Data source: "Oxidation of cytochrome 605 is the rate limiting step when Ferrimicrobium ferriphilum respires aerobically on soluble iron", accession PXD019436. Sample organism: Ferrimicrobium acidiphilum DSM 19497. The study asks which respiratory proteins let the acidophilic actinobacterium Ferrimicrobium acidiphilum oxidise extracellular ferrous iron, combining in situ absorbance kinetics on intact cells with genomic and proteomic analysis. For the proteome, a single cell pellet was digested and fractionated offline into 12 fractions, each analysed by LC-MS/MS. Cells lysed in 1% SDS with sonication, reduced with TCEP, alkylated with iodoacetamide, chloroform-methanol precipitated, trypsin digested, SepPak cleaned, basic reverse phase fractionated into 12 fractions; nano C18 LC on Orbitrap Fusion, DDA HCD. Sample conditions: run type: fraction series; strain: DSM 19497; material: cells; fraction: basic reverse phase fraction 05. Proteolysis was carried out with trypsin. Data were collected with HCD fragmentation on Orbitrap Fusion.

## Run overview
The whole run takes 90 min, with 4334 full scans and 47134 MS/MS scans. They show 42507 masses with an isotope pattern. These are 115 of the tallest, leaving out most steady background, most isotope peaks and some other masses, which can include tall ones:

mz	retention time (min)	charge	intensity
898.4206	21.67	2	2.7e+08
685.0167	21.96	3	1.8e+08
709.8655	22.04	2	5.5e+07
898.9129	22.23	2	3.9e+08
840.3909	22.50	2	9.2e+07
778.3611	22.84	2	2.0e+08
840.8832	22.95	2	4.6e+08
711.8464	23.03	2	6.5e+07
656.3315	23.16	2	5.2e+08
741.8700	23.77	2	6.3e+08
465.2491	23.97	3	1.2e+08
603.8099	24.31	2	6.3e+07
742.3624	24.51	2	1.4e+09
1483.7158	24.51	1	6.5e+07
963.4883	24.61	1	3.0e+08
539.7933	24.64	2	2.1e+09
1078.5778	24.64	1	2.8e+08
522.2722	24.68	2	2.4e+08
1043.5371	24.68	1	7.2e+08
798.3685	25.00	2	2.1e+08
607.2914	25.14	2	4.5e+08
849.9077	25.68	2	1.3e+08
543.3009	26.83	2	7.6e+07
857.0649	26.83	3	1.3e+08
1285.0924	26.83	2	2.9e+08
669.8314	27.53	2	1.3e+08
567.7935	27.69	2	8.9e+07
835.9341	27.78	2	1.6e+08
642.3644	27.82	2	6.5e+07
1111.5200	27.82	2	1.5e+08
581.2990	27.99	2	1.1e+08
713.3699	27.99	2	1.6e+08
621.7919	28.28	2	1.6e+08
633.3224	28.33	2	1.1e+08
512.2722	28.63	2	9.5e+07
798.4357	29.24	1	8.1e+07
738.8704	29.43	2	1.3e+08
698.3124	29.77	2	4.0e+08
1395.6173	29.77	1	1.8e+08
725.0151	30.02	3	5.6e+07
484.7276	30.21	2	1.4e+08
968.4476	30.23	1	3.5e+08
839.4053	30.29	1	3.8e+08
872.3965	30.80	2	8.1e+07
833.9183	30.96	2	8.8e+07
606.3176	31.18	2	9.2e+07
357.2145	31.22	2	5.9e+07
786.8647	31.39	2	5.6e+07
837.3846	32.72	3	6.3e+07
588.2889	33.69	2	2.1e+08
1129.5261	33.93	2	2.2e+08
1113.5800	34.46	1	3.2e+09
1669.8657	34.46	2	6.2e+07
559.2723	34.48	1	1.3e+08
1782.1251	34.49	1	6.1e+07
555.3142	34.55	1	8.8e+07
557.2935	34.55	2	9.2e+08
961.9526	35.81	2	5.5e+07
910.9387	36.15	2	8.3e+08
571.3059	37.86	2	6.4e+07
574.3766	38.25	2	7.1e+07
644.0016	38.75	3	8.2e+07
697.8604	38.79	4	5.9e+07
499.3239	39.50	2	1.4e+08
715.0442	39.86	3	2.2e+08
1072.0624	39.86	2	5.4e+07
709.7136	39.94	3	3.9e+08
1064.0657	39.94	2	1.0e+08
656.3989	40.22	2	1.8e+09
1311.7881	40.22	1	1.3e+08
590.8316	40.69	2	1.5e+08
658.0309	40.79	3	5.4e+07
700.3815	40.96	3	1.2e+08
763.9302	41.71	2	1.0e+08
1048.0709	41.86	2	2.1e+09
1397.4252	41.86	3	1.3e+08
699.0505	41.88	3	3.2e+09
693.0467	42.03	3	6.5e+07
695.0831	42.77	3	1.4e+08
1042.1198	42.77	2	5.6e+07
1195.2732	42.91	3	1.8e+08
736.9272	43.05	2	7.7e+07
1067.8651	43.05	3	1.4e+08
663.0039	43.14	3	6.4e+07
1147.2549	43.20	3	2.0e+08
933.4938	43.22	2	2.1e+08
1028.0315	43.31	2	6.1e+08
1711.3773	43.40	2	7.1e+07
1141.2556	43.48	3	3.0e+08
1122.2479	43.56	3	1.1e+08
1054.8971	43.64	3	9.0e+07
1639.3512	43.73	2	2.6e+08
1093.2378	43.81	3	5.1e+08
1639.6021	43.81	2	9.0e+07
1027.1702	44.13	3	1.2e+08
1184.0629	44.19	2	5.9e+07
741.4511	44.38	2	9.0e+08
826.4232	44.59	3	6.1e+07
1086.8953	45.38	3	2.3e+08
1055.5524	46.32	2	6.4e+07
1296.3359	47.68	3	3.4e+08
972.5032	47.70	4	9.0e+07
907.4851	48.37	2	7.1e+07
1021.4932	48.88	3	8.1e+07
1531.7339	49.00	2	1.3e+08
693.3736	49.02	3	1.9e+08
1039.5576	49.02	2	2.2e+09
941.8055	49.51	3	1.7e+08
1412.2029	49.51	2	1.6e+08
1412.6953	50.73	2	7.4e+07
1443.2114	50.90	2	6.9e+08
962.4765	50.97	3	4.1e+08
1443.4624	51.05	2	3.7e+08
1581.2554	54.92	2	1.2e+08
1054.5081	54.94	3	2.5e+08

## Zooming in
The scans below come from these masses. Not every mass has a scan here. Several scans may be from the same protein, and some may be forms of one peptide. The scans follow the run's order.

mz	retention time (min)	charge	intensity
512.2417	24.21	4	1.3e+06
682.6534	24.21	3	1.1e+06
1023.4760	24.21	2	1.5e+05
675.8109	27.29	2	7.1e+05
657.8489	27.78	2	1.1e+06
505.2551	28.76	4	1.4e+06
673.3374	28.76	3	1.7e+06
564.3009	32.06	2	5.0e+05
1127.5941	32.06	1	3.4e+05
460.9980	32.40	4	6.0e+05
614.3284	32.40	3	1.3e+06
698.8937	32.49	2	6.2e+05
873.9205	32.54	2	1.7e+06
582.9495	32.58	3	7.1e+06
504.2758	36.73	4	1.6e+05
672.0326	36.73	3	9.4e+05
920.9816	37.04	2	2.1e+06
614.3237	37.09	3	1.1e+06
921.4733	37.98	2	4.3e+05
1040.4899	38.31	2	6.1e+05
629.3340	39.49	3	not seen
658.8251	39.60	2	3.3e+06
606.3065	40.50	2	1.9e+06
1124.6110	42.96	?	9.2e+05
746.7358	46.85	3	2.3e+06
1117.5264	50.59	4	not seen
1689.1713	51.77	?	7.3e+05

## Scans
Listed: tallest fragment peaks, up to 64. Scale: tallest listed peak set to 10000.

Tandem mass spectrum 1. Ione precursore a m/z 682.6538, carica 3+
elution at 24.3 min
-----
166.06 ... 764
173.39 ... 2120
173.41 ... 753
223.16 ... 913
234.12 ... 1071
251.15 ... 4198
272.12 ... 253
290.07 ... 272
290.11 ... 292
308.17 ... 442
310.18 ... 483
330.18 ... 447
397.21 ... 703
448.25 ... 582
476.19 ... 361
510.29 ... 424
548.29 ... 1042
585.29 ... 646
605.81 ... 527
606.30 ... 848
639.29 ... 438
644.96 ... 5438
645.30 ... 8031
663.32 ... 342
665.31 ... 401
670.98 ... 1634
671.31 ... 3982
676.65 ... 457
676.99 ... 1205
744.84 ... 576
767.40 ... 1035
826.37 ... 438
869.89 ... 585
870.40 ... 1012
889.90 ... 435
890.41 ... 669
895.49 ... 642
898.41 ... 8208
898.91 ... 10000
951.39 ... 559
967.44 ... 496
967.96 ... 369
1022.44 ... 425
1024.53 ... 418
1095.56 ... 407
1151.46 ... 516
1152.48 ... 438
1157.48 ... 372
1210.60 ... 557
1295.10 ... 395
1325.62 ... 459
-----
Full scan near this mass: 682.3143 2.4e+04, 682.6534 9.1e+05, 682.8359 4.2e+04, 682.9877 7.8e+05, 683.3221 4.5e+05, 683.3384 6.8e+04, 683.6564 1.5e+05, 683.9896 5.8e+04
Matched peaks:
m/z 310.18: y(2)
m/z 397.21: y(3)
m/z 510.29: y(4)
m/z 767.40: y(6)
m/z 895.49: y(7)
m/z 448.25: y(7)++
m/z 1024.53: y(8)
m/z 1095.56: y(9)
m/z 548.29: y(9)++
m/z 1210.60: y(10)
m/z 605.81: y(10)++
m/z 1325.62: y(11)
m/z 663.32: y(11)++
m/z 744.84: y(12)++
m/z 826.37: y(13)++
m/z 869.89: y(14)++
m/z 898.41: y(15)++
m/z 644.96: y(16)+++
m/z 251.15: b(2)
m/z 308.17: b(3)
m/z 951.39: b(8)
m/z 476.19: b(8)++
m/z 1151.46: b(10)
m/z 889.90: y(15)-NH3++
m/z 223.16: a(2)
m/z 676.65: parent-H2O+++
m/z 676.99: parent-NH3+++
m/z 645.30: y(16)+++ iso1
m/z 870.40: y(14)++ iso1
m/z 898.91: y(15)++ iso1
Peptide candidates:
- LHGSYYDDAEKQEISYK (prob. 99%)
From: Probable membrane transporter protein (FEAC_19270, A0A0D8FVP8)

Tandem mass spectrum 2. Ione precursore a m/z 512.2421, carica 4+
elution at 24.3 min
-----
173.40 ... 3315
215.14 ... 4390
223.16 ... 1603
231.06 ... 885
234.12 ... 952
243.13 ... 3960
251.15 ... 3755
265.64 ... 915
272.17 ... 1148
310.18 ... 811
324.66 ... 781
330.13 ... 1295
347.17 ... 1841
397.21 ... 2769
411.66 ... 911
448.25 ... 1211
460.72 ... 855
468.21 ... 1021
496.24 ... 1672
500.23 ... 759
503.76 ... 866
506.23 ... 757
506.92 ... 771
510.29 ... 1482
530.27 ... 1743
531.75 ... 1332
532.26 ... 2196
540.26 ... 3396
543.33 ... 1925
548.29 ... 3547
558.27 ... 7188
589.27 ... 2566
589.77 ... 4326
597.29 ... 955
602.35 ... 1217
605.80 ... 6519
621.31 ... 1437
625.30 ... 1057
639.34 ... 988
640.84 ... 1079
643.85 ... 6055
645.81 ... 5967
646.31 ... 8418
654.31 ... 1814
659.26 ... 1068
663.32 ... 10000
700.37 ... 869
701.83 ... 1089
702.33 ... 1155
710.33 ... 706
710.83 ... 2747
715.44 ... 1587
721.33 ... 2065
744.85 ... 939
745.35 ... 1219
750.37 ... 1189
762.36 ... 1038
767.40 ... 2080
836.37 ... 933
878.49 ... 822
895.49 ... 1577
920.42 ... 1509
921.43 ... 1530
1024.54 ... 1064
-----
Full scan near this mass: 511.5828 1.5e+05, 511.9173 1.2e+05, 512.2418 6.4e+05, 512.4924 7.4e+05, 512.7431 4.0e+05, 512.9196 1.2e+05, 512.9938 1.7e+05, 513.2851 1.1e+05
Same neutral mass as scan 1, in a different charge state and at about the same time. Recurring here: scan 1's y(6), y(7), y(7)++, y(8), y(9)++, y(10)++, y(11)++ and y(12)++.
Matched peaks:
m/z 310.18: y(2)
m/z 397.21: y(3)
m/z 510.29: y(4)
m/z 639.34: y(5)
m/z 767.40: y(6)
m/z 895.49: y(7)
m/z 448.25: y(7)++
m/z 1024.54: y(8)
m/z 548.29: y(9)++
m/z 605.80: y(10)++
m/z 663.32: y(11)++
m/z 744.85: y(12)++
m/z 251.15: b(2)
m/z 558.27: b(5)
m/z 721.33: b(6)
m/z 836.37: b(7)
m/z 750.37: y(6)-NH3
m/z 503.76: y(8)-H2O++
m/z 597.29: y(10)-NH3++
m/z 654.31: y(11)-H2O++
m/z 540.26: b(5)-H2O
m/z 223.16: a(2)
m/z 530.27: a(5)
m/z 215.14: internal EI-CO
m/z 231.06: internal DD
m/z 243.13: internal EI
m/z 745.35: y(12)++ iso1
Peptide candidates:
- LHGSYYDDAEKQEISYK (prob. 99%)
From: Probable membrane transporter protein (FEAC_19270, A0A0D8FVP8)

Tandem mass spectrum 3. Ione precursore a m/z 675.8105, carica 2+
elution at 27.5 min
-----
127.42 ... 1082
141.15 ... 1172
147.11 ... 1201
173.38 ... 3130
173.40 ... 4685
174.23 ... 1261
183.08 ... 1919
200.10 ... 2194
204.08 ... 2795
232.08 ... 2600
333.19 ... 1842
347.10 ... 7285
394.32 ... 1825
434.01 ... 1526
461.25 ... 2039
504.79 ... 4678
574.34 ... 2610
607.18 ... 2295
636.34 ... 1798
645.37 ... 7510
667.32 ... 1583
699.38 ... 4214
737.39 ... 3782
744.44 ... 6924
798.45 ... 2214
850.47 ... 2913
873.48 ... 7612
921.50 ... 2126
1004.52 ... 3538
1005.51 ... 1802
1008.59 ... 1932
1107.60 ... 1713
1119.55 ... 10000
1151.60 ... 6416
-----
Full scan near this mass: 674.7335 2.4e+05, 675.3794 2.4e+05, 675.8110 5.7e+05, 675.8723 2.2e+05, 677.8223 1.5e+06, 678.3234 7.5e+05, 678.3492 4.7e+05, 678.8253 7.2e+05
Matched peaks:
m/z 333.19: y(3)
m/z 461.25: y(4)
m/z 574.34: y(5)
m/z 645.37: y(6)
m/z 744.44: y(7)
m/z 873.48: y(8)
m/z 1004.52: y(9)
m/z 1119.55: y(10)
m/z 232.08: b(2)
m/z 347.10: b(3)
m/z 204.08: a(2)
m/z 200.10: internal QA
Peptide candidates:
- C[+57.0215]ADMEVAIQASR (prob. 99%)
From: Acyl-CoA dehydrogenase (mmgC1, A0A0D8FYY9)

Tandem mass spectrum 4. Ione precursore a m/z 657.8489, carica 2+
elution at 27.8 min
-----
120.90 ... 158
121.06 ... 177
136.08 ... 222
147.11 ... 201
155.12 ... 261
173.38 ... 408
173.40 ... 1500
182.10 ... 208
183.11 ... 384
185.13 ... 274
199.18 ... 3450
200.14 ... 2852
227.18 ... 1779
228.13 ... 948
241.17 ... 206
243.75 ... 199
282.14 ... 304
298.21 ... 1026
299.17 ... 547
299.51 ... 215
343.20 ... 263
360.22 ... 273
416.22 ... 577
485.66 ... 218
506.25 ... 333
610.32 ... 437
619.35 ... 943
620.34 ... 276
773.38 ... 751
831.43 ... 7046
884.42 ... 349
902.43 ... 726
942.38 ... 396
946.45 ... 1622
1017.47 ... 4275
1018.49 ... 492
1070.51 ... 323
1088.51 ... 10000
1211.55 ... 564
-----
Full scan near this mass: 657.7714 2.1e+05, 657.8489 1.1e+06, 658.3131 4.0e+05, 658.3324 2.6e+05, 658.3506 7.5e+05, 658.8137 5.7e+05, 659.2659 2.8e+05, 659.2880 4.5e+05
Matched peaks:
m/z 506.25: y(4)
m/z 619.35: y(5)
m/z 831.43: y(7)
m/z 416.22: y(7)++
m/z 946.45: y(8)
m/z 1017.47: y(9)
m/z 1088.51: y(10)
m/z 227.18: b(2)
m/z 298.21: b(3)
m/z 1070.51: y(10)-H2O
m/z 199.18: a(2)
m/z 185.13: internal IA
Peptide candidates:
- IIAADPDLTETR (prob. 99%)
From: Oxygen regulatory protein NreC (nreC1, A0A0D8FX09)

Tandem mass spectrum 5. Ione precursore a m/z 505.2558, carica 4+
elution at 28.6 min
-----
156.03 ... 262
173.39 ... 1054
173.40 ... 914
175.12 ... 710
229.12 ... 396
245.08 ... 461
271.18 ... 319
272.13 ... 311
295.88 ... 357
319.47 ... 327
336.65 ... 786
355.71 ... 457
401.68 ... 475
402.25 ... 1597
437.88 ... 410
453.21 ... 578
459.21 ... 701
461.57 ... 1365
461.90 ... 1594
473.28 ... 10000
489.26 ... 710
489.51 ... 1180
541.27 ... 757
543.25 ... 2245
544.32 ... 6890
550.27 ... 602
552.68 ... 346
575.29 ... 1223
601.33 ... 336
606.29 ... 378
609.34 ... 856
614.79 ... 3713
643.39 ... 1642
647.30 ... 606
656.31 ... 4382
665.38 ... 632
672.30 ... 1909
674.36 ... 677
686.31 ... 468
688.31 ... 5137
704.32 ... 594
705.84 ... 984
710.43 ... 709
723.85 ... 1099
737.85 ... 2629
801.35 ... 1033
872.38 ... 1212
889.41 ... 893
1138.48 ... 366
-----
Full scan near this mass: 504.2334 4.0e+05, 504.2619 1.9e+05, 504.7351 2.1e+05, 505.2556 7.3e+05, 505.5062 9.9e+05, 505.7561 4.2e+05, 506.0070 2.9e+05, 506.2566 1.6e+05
Matched peaks:
m/z 175.12: y(1)
m/z 402.25: y(3)
m/z 473.28: y(4)
m/z 544.32: y(5)
m/z 643.39: y(6)
m/z 609.34: y(11)++
m/z 543.25: b(5)
m/z 272.13: b(5)++
m/z 672.30: b(6)
m/z 336.65: b(6)++
m/z 801.35: b(7)
m/z 872.38: b(8)
m/z 550.27: b(10)++
m/z 614.79: b(11)++
m/z 688.31: b(12)++
m/z 459.21: b(12)+++
m/z 737.85: b(13)++
m/z 271.18: y(2)-NH3
m/z 541.27: b(10)-H2O++
m/z 606.29: b(11)-NH3++
m/z 489.26: parent-CH4SO++++
m/z 229.12: internal VE
m/z 245.08: internal DE
m/z 489.51: parent-CH4SO++++ iso1
Peptide candidates:
- VRDGDEEAKVEM[+15.9949]VAANLR (prob. 99%)
From: RNA polymerase sigma factor SigA (sigA, A0A0D8FTL8)

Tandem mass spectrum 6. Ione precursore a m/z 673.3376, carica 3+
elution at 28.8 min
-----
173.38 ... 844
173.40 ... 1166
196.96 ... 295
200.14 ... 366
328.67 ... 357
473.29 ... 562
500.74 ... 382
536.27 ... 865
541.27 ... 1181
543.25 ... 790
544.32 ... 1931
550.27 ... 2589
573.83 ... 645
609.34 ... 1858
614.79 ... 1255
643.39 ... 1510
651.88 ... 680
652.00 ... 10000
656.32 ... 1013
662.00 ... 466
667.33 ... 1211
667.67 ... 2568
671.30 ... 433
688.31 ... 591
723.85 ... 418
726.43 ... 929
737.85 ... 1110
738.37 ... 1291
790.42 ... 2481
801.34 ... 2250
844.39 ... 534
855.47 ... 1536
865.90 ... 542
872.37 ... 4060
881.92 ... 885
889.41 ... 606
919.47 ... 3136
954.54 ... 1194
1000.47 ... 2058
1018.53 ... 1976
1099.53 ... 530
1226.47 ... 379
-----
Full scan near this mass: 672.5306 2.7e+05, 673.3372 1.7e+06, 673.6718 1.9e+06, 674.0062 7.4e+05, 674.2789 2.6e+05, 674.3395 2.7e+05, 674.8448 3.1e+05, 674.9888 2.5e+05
Same neutral mass as scan 5, in a different charge state and at about the same time. Shared peaks include scan 5's b(10)++, b(11)++, b(12)++, b(13)++, y(4), y(5), y(6) and y(11)++.
Matched peaks:
m/z 473.29: y(4)
m/z 544.32: y(5)
m/z 643.39: y(6)
m/z 790.42: y(7)
m/z 919.47: y(8)
m/z 1018.53: y(9)
m/z 573.83: y(10)++
m/z 609.34: y(11)++
m/z 881.92: y(16)++
m/z 543.25: b(5)
m/z 801.34: b(7)
m/z 872.37: b(8)
m/z 1000.47: b(9)
m/z 500.74: b(9)++
m/z 1099.53: b(10)
m/z 550.27: b(10)++
m/z 614.79: b(11)++
m/z 688.31: b(12)++
m/z 737.85: b(13)++
m/z 865.90: b(16)++
m/z 726.43: y(7)-CH4SO
m/z 855.47: y(8)-CH4SO
m/z 954.54: y(9)-CH4SO
m/z 541.27: b(10)-H2O++
m/z 652.00: parent-CH4SO+++
m/z 667.33: parent-H2O+++
m/z 667.67: parent-NH3+++
m/z 200.14: internal AK
Peptide candidates:
- VRDGDEEAKVEM[+15.9949]VAANLR (prob. 99%)
From: RNA polymerase sigma factor SigA (sigA, A0A0D8FTL8)

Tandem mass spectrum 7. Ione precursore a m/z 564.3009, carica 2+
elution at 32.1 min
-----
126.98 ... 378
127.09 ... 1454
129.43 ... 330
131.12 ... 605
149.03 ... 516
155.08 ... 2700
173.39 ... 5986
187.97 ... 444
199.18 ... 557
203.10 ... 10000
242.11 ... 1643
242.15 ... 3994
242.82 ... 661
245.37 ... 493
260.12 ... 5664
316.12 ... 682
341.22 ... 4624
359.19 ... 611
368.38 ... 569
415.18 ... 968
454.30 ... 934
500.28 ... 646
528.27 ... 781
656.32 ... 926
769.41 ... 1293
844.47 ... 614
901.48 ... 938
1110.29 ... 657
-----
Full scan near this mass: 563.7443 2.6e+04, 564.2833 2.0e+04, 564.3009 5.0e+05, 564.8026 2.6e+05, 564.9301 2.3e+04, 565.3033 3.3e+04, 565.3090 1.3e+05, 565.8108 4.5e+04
Matched peaks:
m/z 203.10: y(2)
m/z 260.12: y(3)
m/z 359.19: y(4)
m/z 242.15: b(2)
m/z 341.22: b(3)
m/z 454.30: b(4)
m/z 769.41: b(7)
m/z 242.11: y(3)-H2O
m/z 127.09: internal GP-CO
m/z 155.08: internal GP
m/z 415.18: internal ADEV
Peptide candidates:
- IQVIADEVGPS (prob. 99%)
From: Single-stranded DNA-binding protein (ssb, A0A0D8FW67)

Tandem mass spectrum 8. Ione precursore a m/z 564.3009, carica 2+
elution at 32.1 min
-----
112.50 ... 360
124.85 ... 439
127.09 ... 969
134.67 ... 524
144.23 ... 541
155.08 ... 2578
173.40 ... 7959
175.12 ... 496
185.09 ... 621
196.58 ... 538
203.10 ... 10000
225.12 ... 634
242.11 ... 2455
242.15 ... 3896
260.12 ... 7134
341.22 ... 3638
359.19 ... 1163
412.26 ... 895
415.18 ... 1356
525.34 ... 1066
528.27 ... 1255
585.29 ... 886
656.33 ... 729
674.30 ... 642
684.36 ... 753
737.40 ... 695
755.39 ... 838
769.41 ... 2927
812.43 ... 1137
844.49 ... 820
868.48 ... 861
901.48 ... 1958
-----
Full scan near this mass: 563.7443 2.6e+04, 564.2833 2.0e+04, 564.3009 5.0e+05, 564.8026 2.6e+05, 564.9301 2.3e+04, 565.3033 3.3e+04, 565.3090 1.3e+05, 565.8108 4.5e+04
The same precursor as scan 7 and at about the same time. Shared peaks include scan 7's b(2), b(3), b(7), y(2), y(3) and y(4).
Matched peaks:
m/z 203.10: y(2)
m/z 260.12: y(3)
m/z 359.19: y(4)
m/z 674.30: y(7)
m/z 242.15: b(2)
m/z 341.22: b(3)
m/z 525.34: b(5)
m/z 769.41: b(7)
m/z 868.48: b(8)
m/z 185.09: y(2)-H2O
m/z 242.11: y(3)-H2O
m/z 225.12: b(2)-NH3
m/z 127.09: internal GP-CO
m/z 155.08: internal GP
m/z 412.26: internal QVIA
m/z 415.18: internal ADEV
Peptide candidates:
- IQVIADEVGPS (prob. 99%)
From: Single-stranded DNA-binding protein (ssb, A0A0D8FW67)

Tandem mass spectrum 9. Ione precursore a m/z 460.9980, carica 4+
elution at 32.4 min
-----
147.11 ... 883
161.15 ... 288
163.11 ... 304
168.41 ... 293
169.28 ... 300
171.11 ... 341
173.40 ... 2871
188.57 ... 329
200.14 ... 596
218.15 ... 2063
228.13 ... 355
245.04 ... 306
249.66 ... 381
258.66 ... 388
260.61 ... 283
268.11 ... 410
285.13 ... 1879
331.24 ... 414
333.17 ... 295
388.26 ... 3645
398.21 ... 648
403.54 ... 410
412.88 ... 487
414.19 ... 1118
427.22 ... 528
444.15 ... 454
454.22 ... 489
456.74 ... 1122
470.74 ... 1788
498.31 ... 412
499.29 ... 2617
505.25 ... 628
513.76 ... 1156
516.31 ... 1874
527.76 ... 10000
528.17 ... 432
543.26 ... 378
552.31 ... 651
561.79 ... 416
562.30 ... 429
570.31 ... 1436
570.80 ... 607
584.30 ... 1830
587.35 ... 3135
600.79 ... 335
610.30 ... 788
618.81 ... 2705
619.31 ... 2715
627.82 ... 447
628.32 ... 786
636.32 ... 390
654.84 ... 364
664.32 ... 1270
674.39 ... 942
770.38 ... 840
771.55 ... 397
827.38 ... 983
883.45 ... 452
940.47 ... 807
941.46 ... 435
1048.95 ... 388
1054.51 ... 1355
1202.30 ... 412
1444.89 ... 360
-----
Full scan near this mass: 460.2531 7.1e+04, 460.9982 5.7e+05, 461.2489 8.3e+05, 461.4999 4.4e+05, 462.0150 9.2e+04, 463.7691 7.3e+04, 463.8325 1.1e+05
Matched peaks:
m/z 147.11: y(1)
m/z 218.15: y(2)
m/z 331.24: y(3)
m/z 388.26: y(4)
m/z 516.31: y(5)
m/z 258.66: y(5)++
m/z 587.35: y(6)
m/z 674.39: y(7)
m/z 285.13: b(2)
m/z 398.21: b(3)
m/z 664.32: b(5)
m/z 827.38: b(6)
m/z 414.19: b(6)++
m/z 940.47: b(7)
m/z 470.74: b(7)++
m/z 1054.51: b(8)
m/z 527.76: b(8)++
m/z 584.30: b(9)++
m/z 627.82: b(10)++
m/z 200.14: y(2)-H2O
m/z 499.29: y(5)-NH3
m/z 618.81: b(10)-H2O++
m/z 636.32: a(5)
m/z 456.74: parent-NH3++++
m/z 171.11: internal GI
m/z 228.13: internal LN
m/z 619.31: b(10)-H2O++ iso1
Peptide candidates:
- FHIEHYLNLSAQGIAK (prob. 99%)
From: AI-2 transport protein TqsA (tqsA, A0A0D8FUB6)

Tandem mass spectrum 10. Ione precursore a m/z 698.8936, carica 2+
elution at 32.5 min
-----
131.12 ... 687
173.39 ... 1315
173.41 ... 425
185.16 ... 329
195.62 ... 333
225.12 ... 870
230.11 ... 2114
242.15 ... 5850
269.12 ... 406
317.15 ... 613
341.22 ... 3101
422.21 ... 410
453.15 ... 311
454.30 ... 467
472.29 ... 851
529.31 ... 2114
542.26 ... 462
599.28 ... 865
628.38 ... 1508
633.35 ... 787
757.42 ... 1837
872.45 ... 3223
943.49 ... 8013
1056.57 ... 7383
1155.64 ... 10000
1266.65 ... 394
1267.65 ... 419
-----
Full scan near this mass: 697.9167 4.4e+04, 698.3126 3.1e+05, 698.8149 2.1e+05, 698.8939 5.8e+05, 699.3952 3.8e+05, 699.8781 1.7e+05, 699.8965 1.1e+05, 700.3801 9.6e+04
Against scan 7, the neutral mass is about 269.19 Da heavier. Shared peaks include that scan's b(2), b(3) and b(4). Shifted by that mass: scan 7's y(2) to 472.29 (y(4) here), y(3) to 529.31 (y(5) here), y(4) to 628.38 (y(6) here).
Matched peaks:
m/z 472.29: y(4)
m/z 529.31: y(5)
m/z 628.38: y(6)
m/z 757.42: y(7)
m/z 872.45: y(8)
m/z 943.49: y(9)
m/z 1056.57: y(10)
m/z 1155.64: y(11)
m/z 242.15: b(2)
m/z 341.22: b(3)
m/z 454.30: b(4)
m/z 633.35: y(12)-H2O++
m/z 225.12: b(2)-NH3
Peptide candidates:
- IQVIADEVGPSLR (prob. 99%)
From: Single-stranded DNA-binding protein (ssb, A0A0D8FW67)

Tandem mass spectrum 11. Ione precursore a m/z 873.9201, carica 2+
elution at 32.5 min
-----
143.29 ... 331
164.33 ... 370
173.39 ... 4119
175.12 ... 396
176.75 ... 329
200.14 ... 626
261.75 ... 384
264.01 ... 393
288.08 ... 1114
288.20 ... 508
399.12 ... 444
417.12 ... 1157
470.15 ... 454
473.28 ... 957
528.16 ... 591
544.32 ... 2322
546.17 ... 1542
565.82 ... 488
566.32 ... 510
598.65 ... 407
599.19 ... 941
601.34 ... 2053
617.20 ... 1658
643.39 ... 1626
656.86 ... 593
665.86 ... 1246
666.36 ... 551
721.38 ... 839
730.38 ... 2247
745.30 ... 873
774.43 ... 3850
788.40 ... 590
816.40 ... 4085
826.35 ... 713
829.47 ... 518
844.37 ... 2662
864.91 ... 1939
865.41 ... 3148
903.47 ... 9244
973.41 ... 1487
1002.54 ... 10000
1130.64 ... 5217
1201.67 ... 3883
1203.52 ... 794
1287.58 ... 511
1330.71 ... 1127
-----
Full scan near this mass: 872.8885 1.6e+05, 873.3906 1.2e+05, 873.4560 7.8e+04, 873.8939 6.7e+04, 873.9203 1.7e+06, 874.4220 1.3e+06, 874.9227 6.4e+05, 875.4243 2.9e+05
Relative to scan 6, this peptide measures about 271.17 Da lighter. Recurring here: scan 6's y(4), y(5) and y(6).
Matched peaks:
m/z 175.12: y(1)
m/z 288.20: y(2)
m/z 473.28: y(4)
m/z 544.32: y(5)
m/z 643.39: y(6)
m/z 774.43: y(7)
m/z 903.47: y(8)
m/z 1002.54: y(9)
m/z 1130.64: y(10)
m/z 565.82: y(10)++
m/z 1201.67: y(11)
m/z 601.34: y(11)++
m/z 1330.71: y(12)
m/z 665.86: y(12)++
m/z 730.38: y(13)++
m/z 816.40: y(15)++
m/z 288.08: b(3)
m/z 417.12: b(4)
m/z 546.17: b(5)
m/z 617.20: b(6)
m/z 745.30: b(7)
m/z 844.37: b(8)
m/z 973.41: b(9)
m/z 1203.52: b(11)
m/z 656.86: y(12)-H2O++
m/z 721.38: y(13)-H2O++
m/z 399.12: b(4)-H2O
m/z 528.16: b(5)-H2O
m/z 599.19: b(6)-H2O
m/z 826.35: b(8)-H2O
m/z 864.91: parent-H2O++
m/z 865.41: parent-NH3++
m/z 200.14: internal AK
m/z 566.32: y(10)++ iso1
Peptide candidates:
- DGDEEAKVEMVAANLR (prob. 99%)
From: RNA polymerase sigma factor SigA (sigA, A0A0D8FTL8)

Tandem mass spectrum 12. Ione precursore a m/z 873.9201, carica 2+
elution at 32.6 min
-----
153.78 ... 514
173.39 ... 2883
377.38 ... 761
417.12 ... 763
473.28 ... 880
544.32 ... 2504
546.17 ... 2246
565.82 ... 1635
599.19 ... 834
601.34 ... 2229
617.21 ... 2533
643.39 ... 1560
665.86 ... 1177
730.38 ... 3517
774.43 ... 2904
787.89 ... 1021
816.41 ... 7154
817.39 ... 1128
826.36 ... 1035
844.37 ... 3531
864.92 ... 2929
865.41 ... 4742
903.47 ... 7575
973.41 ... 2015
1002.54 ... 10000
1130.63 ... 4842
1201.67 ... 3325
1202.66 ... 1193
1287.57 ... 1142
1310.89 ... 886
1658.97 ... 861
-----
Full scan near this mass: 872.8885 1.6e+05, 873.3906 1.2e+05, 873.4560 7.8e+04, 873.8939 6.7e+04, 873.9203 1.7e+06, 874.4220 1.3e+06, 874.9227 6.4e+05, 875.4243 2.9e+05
The same precursor as scan 11 and at about the same time. Recurring here: that scan's y(9), y(10), y(10)++, y(11), y(11)++, y(12)++, y(13)++ and y(15)++.
Matched peaks:
m/z 473.28: y(4)
m/z 544.32: y(5)
m/z 643.39: y(6)
m/z 774.43: y(7)
m/z 903.47: y(8)
m/z 1002.54: y(9)
m/z 1130.63: y(10)
m/z 565.82: y(10)++
m/z 1201.67: y(11)
m/z 601.34: y(11)++
m/z 665.86: y(12)++
m/z 730.38: y(13)++
m/z 787.89: y(14)++
m/z 816.41: y(15)++
m/z 417.12: b(4)
m/z 546.17: b(5)
m/z 617.21: b(6)
m/z 844.37: b(8)
m/z 973.41: b(9)
m/z 599.19: b(6)-H2O
m/z 826.36: b(8)-H2O
m/z 864.92: parent-H2O++
m/z 865.41: parent-NH3++
Peptide candidates:
- DGDEEAKVEMVAANLR (prob. 99%)
From: RNA polymerase sigma factor SigA (sigA, A0A0D8FTL8)

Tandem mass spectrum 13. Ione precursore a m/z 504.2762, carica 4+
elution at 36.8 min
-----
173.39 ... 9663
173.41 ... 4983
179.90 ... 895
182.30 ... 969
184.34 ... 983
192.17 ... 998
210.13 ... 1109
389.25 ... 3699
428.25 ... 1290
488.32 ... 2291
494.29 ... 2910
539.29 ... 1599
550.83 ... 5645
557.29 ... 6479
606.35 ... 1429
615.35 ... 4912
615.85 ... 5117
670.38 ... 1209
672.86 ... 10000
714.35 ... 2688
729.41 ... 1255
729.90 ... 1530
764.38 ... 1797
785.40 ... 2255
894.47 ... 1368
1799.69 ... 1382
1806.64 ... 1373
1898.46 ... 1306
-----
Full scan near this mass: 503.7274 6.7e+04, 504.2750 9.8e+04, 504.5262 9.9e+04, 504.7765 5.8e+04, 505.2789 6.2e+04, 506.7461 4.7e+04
Matched peaks:
m/z 389.25: y(3)
m/z 488.32: y(4)
m/z 494.29: y(8)++
m/z 550.83: y(9)++
m/z 615.35: y(10)++
m/z 672.86: y(11)++
m/z 729.41: y(12)++
m/z 428.25: b(4)
m/z 557.29: b(5)
m/z 670.38: b(6)
m/z 785.40: b(7)
m/z 714.35: b(12)++
m/z 606.35: y(10)-H2O++
m/z 539.29: b(5)-H2O
m/z 615.85: y(10)++ iso1
Peptide candidates:
- KAVEELDQ[+0.9840]LERDVVTLR (prob. 99%)
From: RNA polymerase sigma factor SigA (sigA, A0A0D8FTL8)

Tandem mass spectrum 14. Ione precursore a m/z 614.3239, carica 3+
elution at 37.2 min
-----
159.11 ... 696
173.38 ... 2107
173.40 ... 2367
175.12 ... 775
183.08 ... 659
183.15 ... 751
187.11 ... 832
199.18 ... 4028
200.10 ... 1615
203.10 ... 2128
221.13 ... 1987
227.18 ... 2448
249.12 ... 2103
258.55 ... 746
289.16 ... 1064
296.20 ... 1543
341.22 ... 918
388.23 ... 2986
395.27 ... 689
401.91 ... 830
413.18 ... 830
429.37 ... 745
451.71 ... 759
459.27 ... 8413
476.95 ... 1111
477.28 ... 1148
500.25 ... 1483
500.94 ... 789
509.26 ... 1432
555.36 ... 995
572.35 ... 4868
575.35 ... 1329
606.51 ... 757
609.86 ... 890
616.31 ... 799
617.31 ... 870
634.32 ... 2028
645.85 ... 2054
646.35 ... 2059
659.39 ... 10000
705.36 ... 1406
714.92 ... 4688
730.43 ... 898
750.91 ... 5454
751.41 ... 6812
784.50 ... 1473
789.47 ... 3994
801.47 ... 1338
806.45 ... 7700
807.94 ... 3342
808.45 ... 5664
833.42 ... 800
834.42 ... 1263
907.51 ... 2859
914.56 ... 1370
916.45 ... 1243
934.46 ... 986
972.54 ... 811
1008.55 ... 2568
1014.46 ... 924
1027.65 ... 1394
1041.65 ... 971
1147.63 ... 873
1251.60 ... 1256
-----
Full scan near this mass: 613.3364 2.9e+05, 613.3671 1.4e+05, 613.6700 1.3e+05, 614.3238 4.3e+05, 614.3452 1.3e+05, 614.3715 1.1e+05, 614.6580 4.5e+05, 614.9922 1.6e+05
Matched peaks:
m/z 175.12: y(1)
m/z 289.16: y(2)
m/z 388.23: y(3)
m/z 459.27: y(4)
m/z 572.35: y(5)
m/z 659.39: y(6)
m/z 806.45: y(7)
m/z 907.51: y(8)
m/z 1008.55: y(9)
m/z 249.12: b(2)
m/z 634.32: b(6)
m/z 705.36: b(7)
m/z 833.42: b(8)
m/z 934.46: b(9)
m/z 616.31: b(6)-H2O
m/z 916.45: b(9)-H2O
m/z 1251.60: b(12)-H2O
m/z 221.13: a(2)
Peptide candidates:
- FTSQGLAQTTFSIAVNR (prob. 99%)
From: Single-stranded DNA-binding protein (ssb, A0A0D8FW67)

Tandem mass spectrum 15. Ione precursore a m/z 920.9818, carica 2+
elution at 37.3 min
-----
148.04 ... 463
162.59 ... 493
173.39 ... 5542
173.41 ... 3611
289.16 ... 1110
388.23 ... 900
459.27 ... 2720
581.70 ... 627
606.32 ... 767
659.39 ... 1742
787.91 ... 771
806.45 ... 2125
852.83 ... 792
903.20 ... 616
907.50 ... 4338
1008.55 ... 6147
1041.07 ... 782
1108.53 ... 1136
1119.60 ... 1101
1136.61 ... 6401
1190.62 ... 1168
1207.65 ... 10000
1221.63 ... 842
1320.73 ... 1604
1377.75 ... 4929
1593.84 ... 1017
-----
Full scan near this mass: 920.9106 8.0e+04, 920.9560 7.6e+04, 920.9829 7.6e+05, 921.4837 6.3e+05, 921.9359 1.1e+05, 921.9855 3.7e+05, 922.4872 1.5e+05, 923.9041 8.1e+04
The same neutral mass as scan 14, in a different charge state and at about the same time. The peaks in common include scan 14's y(2), y(3), y(4), y(6), y(7), y(8) and y(9).
Matched peaks:
m/z 289.16: y(2)
m/z 388.23: y(3)
m/z 459.27: y(4)
m/z 659.39: y(6)
m/z 806.45: y(7)
m/z 907.50: y(8)
m/z 1008.55: y(9)
m/z 1136.61: y(10)
m/z 1207.65: y(11)
m/z 1320.73: y(12)
m/z 1377.75: y(13)
m/z 1190.62: y(11)-NH3
Peptide candidates:
- FTSQGLAQTTFSIAVNR (prob. 99%)
From: Single-stranded DNA-binding protein (ssb, A0A0D8FW67)

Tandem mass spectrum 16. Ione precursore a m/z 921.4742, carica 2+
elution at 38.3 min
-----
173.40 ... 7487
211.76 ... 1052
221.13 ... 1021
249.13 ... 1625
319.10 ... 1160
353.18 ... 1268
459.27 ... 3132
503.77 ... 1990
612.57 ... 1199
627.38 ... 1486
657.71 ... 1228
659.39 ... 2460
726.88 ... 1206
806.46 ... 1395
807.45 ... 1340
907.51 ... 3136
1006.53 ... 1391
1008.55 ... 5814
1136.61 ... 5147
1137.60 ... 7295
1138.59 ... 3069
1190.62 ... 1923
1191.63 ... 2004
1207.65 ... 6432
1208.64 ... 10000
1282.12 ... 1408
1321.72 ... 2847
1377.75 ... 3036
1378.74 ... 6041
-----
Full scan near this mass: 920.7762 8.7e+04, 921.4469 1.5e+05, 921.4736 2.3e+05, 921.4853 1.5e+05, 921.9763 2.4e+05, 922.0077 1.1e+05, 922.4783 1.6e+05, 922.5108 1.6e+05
Relative to scan 14, the neutral mass is about 0.98 Da heavier. Shared peaks include scan 14's b(2), y(4), y(6), y(7), y(8) and y(9).
Matched peaks:
m/z 459.27: y(4)
m/z 659.39: y(6)
m/z 806.46: y(7)
m/z 907.51: y(8)
m/z 1008.55: y(9)
m/z 1137.60: y(10)
m/z 1208.64: y(11)
m/z 1321.72: y(12)
m/z 1378.74: y(13)
m/z 249.13: b(2)
m/z 1190.62: y(11)-H2O
m/z 221.13: a(2)
m/z 1191.63: y(11)-H2O iso1
Peptide candidates:
- FTSQGLAQ[+0.9840]TTFSIAVNR (prob. 80%)
- FTSQ[+0.9840]GLAQTTFSIAVNR (prob. 5%)
- none of these (prob. 15%)
The site of the modification is ambiguous.
From: Single-stranded DNA-binding protein (ssb, A0A0D8FW67)

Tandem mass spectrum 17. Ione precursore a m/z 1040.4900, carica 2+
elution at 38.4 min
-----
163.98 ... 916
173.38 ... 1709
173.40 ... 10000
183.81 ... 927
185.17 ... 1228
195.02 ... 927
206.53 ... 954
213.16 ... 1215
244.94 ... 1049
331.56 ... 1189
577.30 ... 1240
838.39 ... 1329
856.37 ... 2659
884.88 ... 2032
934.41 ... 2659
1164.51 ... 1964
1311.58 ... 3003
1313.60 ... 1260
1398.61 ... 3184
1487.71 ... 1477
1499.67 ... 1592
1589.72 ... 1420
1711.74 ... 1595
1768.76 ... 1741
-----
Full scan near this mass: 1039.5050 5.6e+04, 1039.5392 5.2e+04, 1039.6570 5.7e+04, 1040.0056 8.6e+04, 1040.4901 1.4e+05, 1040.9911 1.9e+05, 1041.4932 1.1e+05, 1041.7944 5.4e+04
Matched peaks:
m/z 577.30: y(5)
m/z 1164.51: y(10)
m/z 1311.58: y(11)
m/z 1398.61: y(12)
m/z 1499.67: y(13)
m/z 1711.74: y(15)
m/z 856.37: y(15)++
m/z 1768.76: y(16)
m/z 884.88: y(16)++
m/z 934.41: y(17)++
m/z 213.16: b(2)
m/z 185.17: a(2)
Peptide candidates:
- LVVGPDTSFEDDIDDSISR (prob. 90%)
From: RNA polymerase sigma factor SigA (sigA, A0A0D8FTL8)

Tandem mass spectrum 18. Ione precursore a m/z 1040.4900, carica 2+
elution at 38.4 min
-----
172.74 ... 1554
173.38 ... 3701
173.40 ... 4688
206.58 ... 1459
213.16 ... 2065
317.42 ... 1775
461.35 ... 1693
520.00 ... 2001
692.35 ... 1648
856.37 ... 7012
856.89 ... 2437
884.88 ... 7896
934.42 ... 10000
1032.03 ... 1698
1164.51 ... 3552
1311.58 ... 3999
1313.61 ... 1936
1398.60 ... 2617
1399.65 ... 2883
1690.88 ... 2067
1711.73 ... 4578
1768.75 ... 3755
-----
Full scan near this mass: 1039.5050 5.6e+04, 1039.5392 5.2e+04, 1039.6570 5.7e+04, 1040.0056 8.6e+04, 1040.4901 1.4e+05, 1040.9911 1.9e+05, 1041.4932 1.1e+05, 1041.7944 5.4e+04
The same precursor as scan 17 and at about the same time. The peaks in common include scan 17's y(10), y(11), y(12), y(15), y(15)++, y(16), y(16)++ and y(17)++.
Matched peaks:
m/z 1164.51: y(10)
m/z 1311.58: y(11)
m/z 1398.60: y(12)
m/z 1711.73: y(15)
m/z 856.37: y(15)++
m/z 1768.75: y(16)
m/z 884.88: y(16)++
m/z 934.42: y(17)++
m/z 213.16: b(2)
Peptide candidates:
- LVVGPDTSFEDDIDDSISR (prob. 90%)
From: RNA polymerase sigma factor SigA (sigA, A0A0D8FTL8)

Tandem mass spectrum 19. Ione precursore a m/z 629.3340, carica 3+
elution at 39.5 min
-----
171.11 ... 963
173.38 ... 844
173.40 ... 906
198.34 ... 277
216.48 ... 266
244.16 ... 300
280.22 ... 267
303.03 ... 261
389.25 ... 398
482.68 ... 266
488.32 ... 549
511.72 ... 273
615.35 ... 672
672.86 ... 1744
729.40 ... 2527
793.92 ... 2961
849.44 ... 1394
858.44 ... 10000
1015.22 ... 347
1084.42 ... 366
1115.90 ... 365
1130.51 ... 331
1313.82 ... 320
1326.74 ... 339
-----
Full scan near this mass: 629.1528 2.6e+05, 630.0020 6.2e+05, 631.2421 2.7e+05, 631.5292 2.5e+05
Relative to scan 13, the neutral mass is about 128.10 Da lighter. Recurring here: that scan's y(3), y(4), y(10)++, y(11)++ and y(12)++.
Matched peaks:
m/z 389.25: y(3)
m/z 488.32: y(4)
m/z 615.35: y(10)++
m/z 672.86: y(11)++
m/z 729.40: y(12)++
m/z 793.92: y(13)++
m/z 858.44: y(14)++
m/z 171.11: b(2)
m/z 849.44: y(14)-H2O++
Peptide candidates:
- AVEELDQ[+0.9840]LERDVVTLR (prob. 80%)
- none of these (prob. 20%)
From: RNA polymerase sigma factor SigA (sigA, A0A0D8FTL8), if the peptide is right

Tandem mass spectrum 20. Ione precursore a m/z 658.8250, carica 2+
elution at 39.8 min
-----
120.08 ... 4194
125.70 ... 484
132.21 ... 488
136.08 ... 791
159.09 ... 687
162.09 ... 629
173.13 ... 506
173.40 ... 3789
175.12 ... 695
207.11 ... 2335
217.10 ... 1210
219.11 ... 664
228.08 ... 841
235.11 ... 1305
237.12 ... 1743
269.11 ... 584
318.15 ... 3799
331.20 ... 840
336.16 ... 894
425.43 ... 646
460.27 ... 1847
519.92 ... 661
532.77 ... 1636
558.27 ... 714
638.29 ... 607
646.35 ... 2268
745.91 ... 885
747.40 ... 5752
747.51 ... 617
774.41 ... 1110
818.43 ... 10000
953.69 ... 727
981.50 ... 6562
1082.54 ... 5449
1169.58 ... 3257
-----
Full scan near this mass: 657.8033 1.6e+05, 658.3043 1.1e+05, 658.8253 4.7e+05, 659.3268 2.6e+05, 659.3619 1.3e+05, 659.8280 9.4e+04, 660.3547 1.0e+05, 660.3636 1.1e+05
Matched peaks:
m/z 175.12: y(1)
m/z 460.27: y(3)
m/z 646.35: y(4)
m/z 747.40: y(5)
m/z 818.43: y(6)
m/z 981.50: y(7)
m/z 1082.54: y(8)
m/z 1169.58: y(9)
m/z 235.11: b(2)
m/z 336.16: b(3)
m/z 532.77: y(8)-H2O++
m/z 217.10: b(2)-H2O
m/z 318.15: b(3)-H2O
m/z 207.11: a(2)
m/z 120.08: immonium F
m/z 136.08: immonium Y
m/z 159.09: immonium W
Peptide candidates:
- FSTYATWWVR (prob. 99%)
From: RNA polymerase sigma factor SigA (sigA, A0A0D8FTL8)

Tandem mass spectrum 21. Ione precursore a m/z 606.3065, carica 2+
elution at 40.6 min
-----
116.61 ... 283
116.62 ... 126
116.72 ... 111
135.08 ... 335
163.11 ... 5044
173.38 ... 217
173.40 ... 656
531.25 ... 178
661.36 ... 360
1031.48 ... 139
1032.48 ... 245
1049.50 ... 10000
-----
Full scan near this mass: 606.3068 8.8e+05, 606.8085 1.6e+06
Matched peaks: none
Peptide candidates: unidentified

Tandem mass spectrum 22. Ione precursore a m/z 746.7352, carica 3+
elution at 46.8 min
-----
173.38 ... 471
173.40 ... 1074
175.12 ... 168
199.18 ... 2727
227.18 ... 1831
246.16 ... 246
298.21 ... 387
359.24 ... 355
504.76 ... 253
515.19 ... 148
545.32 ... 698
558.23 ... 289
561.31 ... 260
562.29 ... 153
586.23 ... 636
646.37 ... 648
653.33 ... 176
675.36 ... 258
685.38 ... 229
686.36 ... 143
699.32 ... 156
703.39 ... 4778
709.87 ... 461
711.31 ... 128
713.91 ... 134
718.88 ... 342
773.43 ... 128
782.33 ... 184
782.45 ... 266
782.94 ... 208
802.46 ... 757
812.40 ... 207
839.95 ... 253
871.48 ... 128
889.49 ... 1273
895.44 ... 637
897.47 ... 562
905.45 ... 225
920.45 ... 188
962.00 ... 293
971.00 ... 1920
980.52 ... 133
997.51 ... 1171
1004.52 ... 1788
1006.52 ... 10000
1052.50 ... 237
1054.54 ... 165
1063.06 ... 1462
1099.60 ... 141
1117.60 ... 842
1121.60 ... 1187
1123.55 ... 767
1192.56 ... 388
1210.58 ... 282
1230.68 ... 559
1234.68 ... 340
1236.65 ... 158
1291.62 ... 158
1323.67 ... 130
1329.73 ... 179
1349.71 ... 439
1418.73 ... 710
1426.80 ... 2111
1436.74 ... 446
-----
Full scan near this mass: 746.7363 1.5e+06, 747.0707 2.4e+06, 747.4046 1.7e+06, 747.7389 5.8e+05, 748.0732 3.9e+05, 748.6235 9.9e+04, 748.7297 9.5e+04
Matched peaks:
m/z 175.12: y(1)
m/z 246.16: y(2)
m/z 359.24: y(3)
m/z 545.32: y(4)
m/z 646.37: y(5)
m/z 703.39: y(6)
m/z 802.46: y(7)
m/z 889.49: y(8)
m/z 1004.52: y(9)
m/z 1117.60: y(10)
m/z 1230.68: y(11)
m/z 1426.80: y(13)
m/z 713.91: y(13)++
m/z 839.95: y(15)++
m/z 897.47: y(16)++
m/z 971.00: y(17)++
m/z 1006.52: y(18)++
m/z 1063.06: y(19)++
m/z 227.18: b(2)
m/z 298.21: b(3)
m/z 812.40: b(7)
m/z 504.76: b(9)++
m/z 1121.60: b(10)
m/z 561.31: b(10)++
m/z 1234.68: b(11)
m/z 1349.71: b(12)
m/z 675.36: b(12)++
m/z 1436.74: b(13)
m/z 718.88: b(13)++
m/z 685.38: y(6)-H2O
m/z 686.36: y(6)-NH3
m/z 871.48: y(8)-H2O
m/z 773.43: y(14)-H2O++
m/z 962.00: y(17)-H2O++
m/z 997.51: y(18)-H2O++
m/z 1054.54: y(19)-NH3++
m/z 1418.73: b(13)-H2O
m/z 709.87: b(13)-H2O++
m/z 199.18: a(2)
m/z 515.19: internal FDDH
Peptide candidates:
- LLAFDDHPVLLDSVGTWLAR (prob. 99%)
From: Adenosylcobinamide kinase (cobP, A0A0D8FUV9)

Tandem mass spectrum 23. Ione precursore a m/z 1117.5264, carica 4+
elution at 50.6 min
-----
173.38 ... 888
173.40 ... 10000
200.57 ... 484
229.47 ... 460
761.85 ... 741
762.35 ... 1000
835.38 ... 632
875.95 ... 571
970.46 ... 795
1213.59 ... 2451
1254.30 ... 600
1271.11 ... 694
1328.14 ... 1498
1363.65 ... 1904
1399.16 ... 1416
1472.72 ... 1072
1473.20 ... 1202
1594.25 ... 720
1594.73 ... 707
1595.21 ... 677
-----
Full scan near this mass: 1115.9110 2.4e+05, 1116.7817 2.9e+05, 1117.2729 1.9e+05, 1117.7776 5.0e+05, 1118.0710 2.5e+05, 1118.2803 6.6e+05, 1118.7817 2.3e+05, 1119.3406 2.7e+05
Matched peaks:
m/z 970.46: y(16)++
m/z 1213.59: y(20)++
m/z 1271.11: y(21)++
m/z 1328.14: y(22)++
m/z 1363.65: y(23)++
m/z 1399.16: y(24)++
m/z 1472.72: y(25)++
m/z 1594.25: y(28)++
m/z 761.85: b(15)++
m/z 835.38: b(16)++
m/z 1594.73: b(30)-NH3++
m/z 762.35: b(15)++ iso1
Peptide candidates:
- LHEPVEGVESTTGDAFAANDPYLLAWVHNAMVESVC[+57.0215]FAYR via the M+1 peak (prob. 60%)
- none of these (prob. 40%)
From: ER-bound oxygenase mpaB/mpaB'/Rubber oxygenase catalytic domain-containing protein (FEAC_25090, A0A0D8FU16), if the peptide is right

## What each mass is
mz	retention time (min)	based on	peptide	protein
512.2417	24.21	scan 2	LHGSYYDDAEKQEISYK	Probable membrane transporter protein (A0A0D8FVP8)
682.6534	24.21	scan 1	LHGSYYDDAEKQEISYK	Probable membrane transporter protein (A0A0D8FVP8)
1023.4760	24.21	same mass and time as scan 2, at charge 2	LHGSYYDDAEKQEISYK	Probable membrane transporter protein (A0A0D8FVP8)
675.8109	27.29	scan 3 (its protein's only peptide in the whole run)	C[+57.0215]ADMEVAIQASR	mmgC1 (rests on one peptide)
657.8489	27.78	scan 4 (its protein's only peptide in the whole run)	IIAADPDLTETR	nreC1 (rests on one peptide)
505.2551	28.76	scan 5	VRDGDEEAKVEM[+15.9949]VAANLR	sigA
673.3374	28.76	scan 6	VRDGDEEAKVEM[+15.9949]VAANLR	sigA
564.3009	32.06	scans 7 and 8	IQVIADEVGPS	ssb
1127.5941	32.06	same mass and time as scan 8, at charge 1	IQVIADEVGPS	ssb
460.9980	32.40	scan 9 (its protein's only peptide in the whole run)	FHIEHYLNLSAQGIAK	tqsA (rests on one peptide)
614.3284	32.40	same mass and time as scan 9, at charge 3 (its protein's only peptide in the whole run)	FHIEHYLNLSAQGIAK	tqsA (rests on one peptide)
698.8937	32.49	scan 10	IQVIADEVGPSLR	ssb
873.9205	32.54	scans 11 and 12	DGDEEAKVEMVAANLR	sigA
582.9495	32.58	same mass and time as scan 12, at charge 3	DGDEEAKVEMVAANLR	sigA
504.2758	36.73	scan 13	KAVEELDQ[+0.9840]LERDVVTLR	sigA
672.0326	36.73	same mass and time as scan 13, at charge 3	KAVEELDQ[+0.9840]LERDVVTLR	sigA
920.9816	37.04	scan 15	FTSQGLAQTTFSIAVNR	ssb
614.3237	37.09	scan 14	FTSQGLAQTTFSIAVNR	ssb
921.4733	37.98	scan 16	FTSQGLAQ[+0.9840]TTFSIAVNR (site uncertain)	ssb
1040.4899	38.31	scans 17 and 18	LVVGPDTSFEDDIDDSISR	sigA
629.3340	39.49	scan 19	AVEELDQ[+0.9840]LERDVVTLR (uncertain)	sigA, if the peptide is right
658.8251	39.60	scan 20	FSTYATWWVR	sigA
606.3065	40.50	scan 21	unknown	-
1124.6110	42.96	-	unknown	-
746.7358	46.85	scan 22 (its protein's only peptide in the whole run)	LLAFDDHPVLLDSVGTWLAR	cobP (rests on one peptide)
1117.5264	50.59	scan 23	LHEPVEGVESTTGDAFAANDPYLLAWVHNAMVESVC[+57.0215]FAYR via the M+1 peak (uncertain)	ER-bound oxygenase mpaB/mpaB'/Rubber oxygenase catalytic domain-containing protein (A0A0D8FU16), if the peptide is right
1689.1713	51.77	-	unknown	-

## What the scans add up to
- Scans 5, 6, 11, 12, 13, 17, 18 and 20: 5 peptides of RNA polymerase sigma factor SigA (sigA, A0A0D8FTL8). These scans cover residues 63-80, 122-131, 217-235 and 240-256 of its 303 residues. Scan 19 may belong here too.
- Scans 7, 8, 10, 14, 15 and 16: 3 peptides of Single-stranded DNA-binding protein (ssb, A0A0D8FW67). These scans cover residues 21-37 and 98-110 of its 156 residues.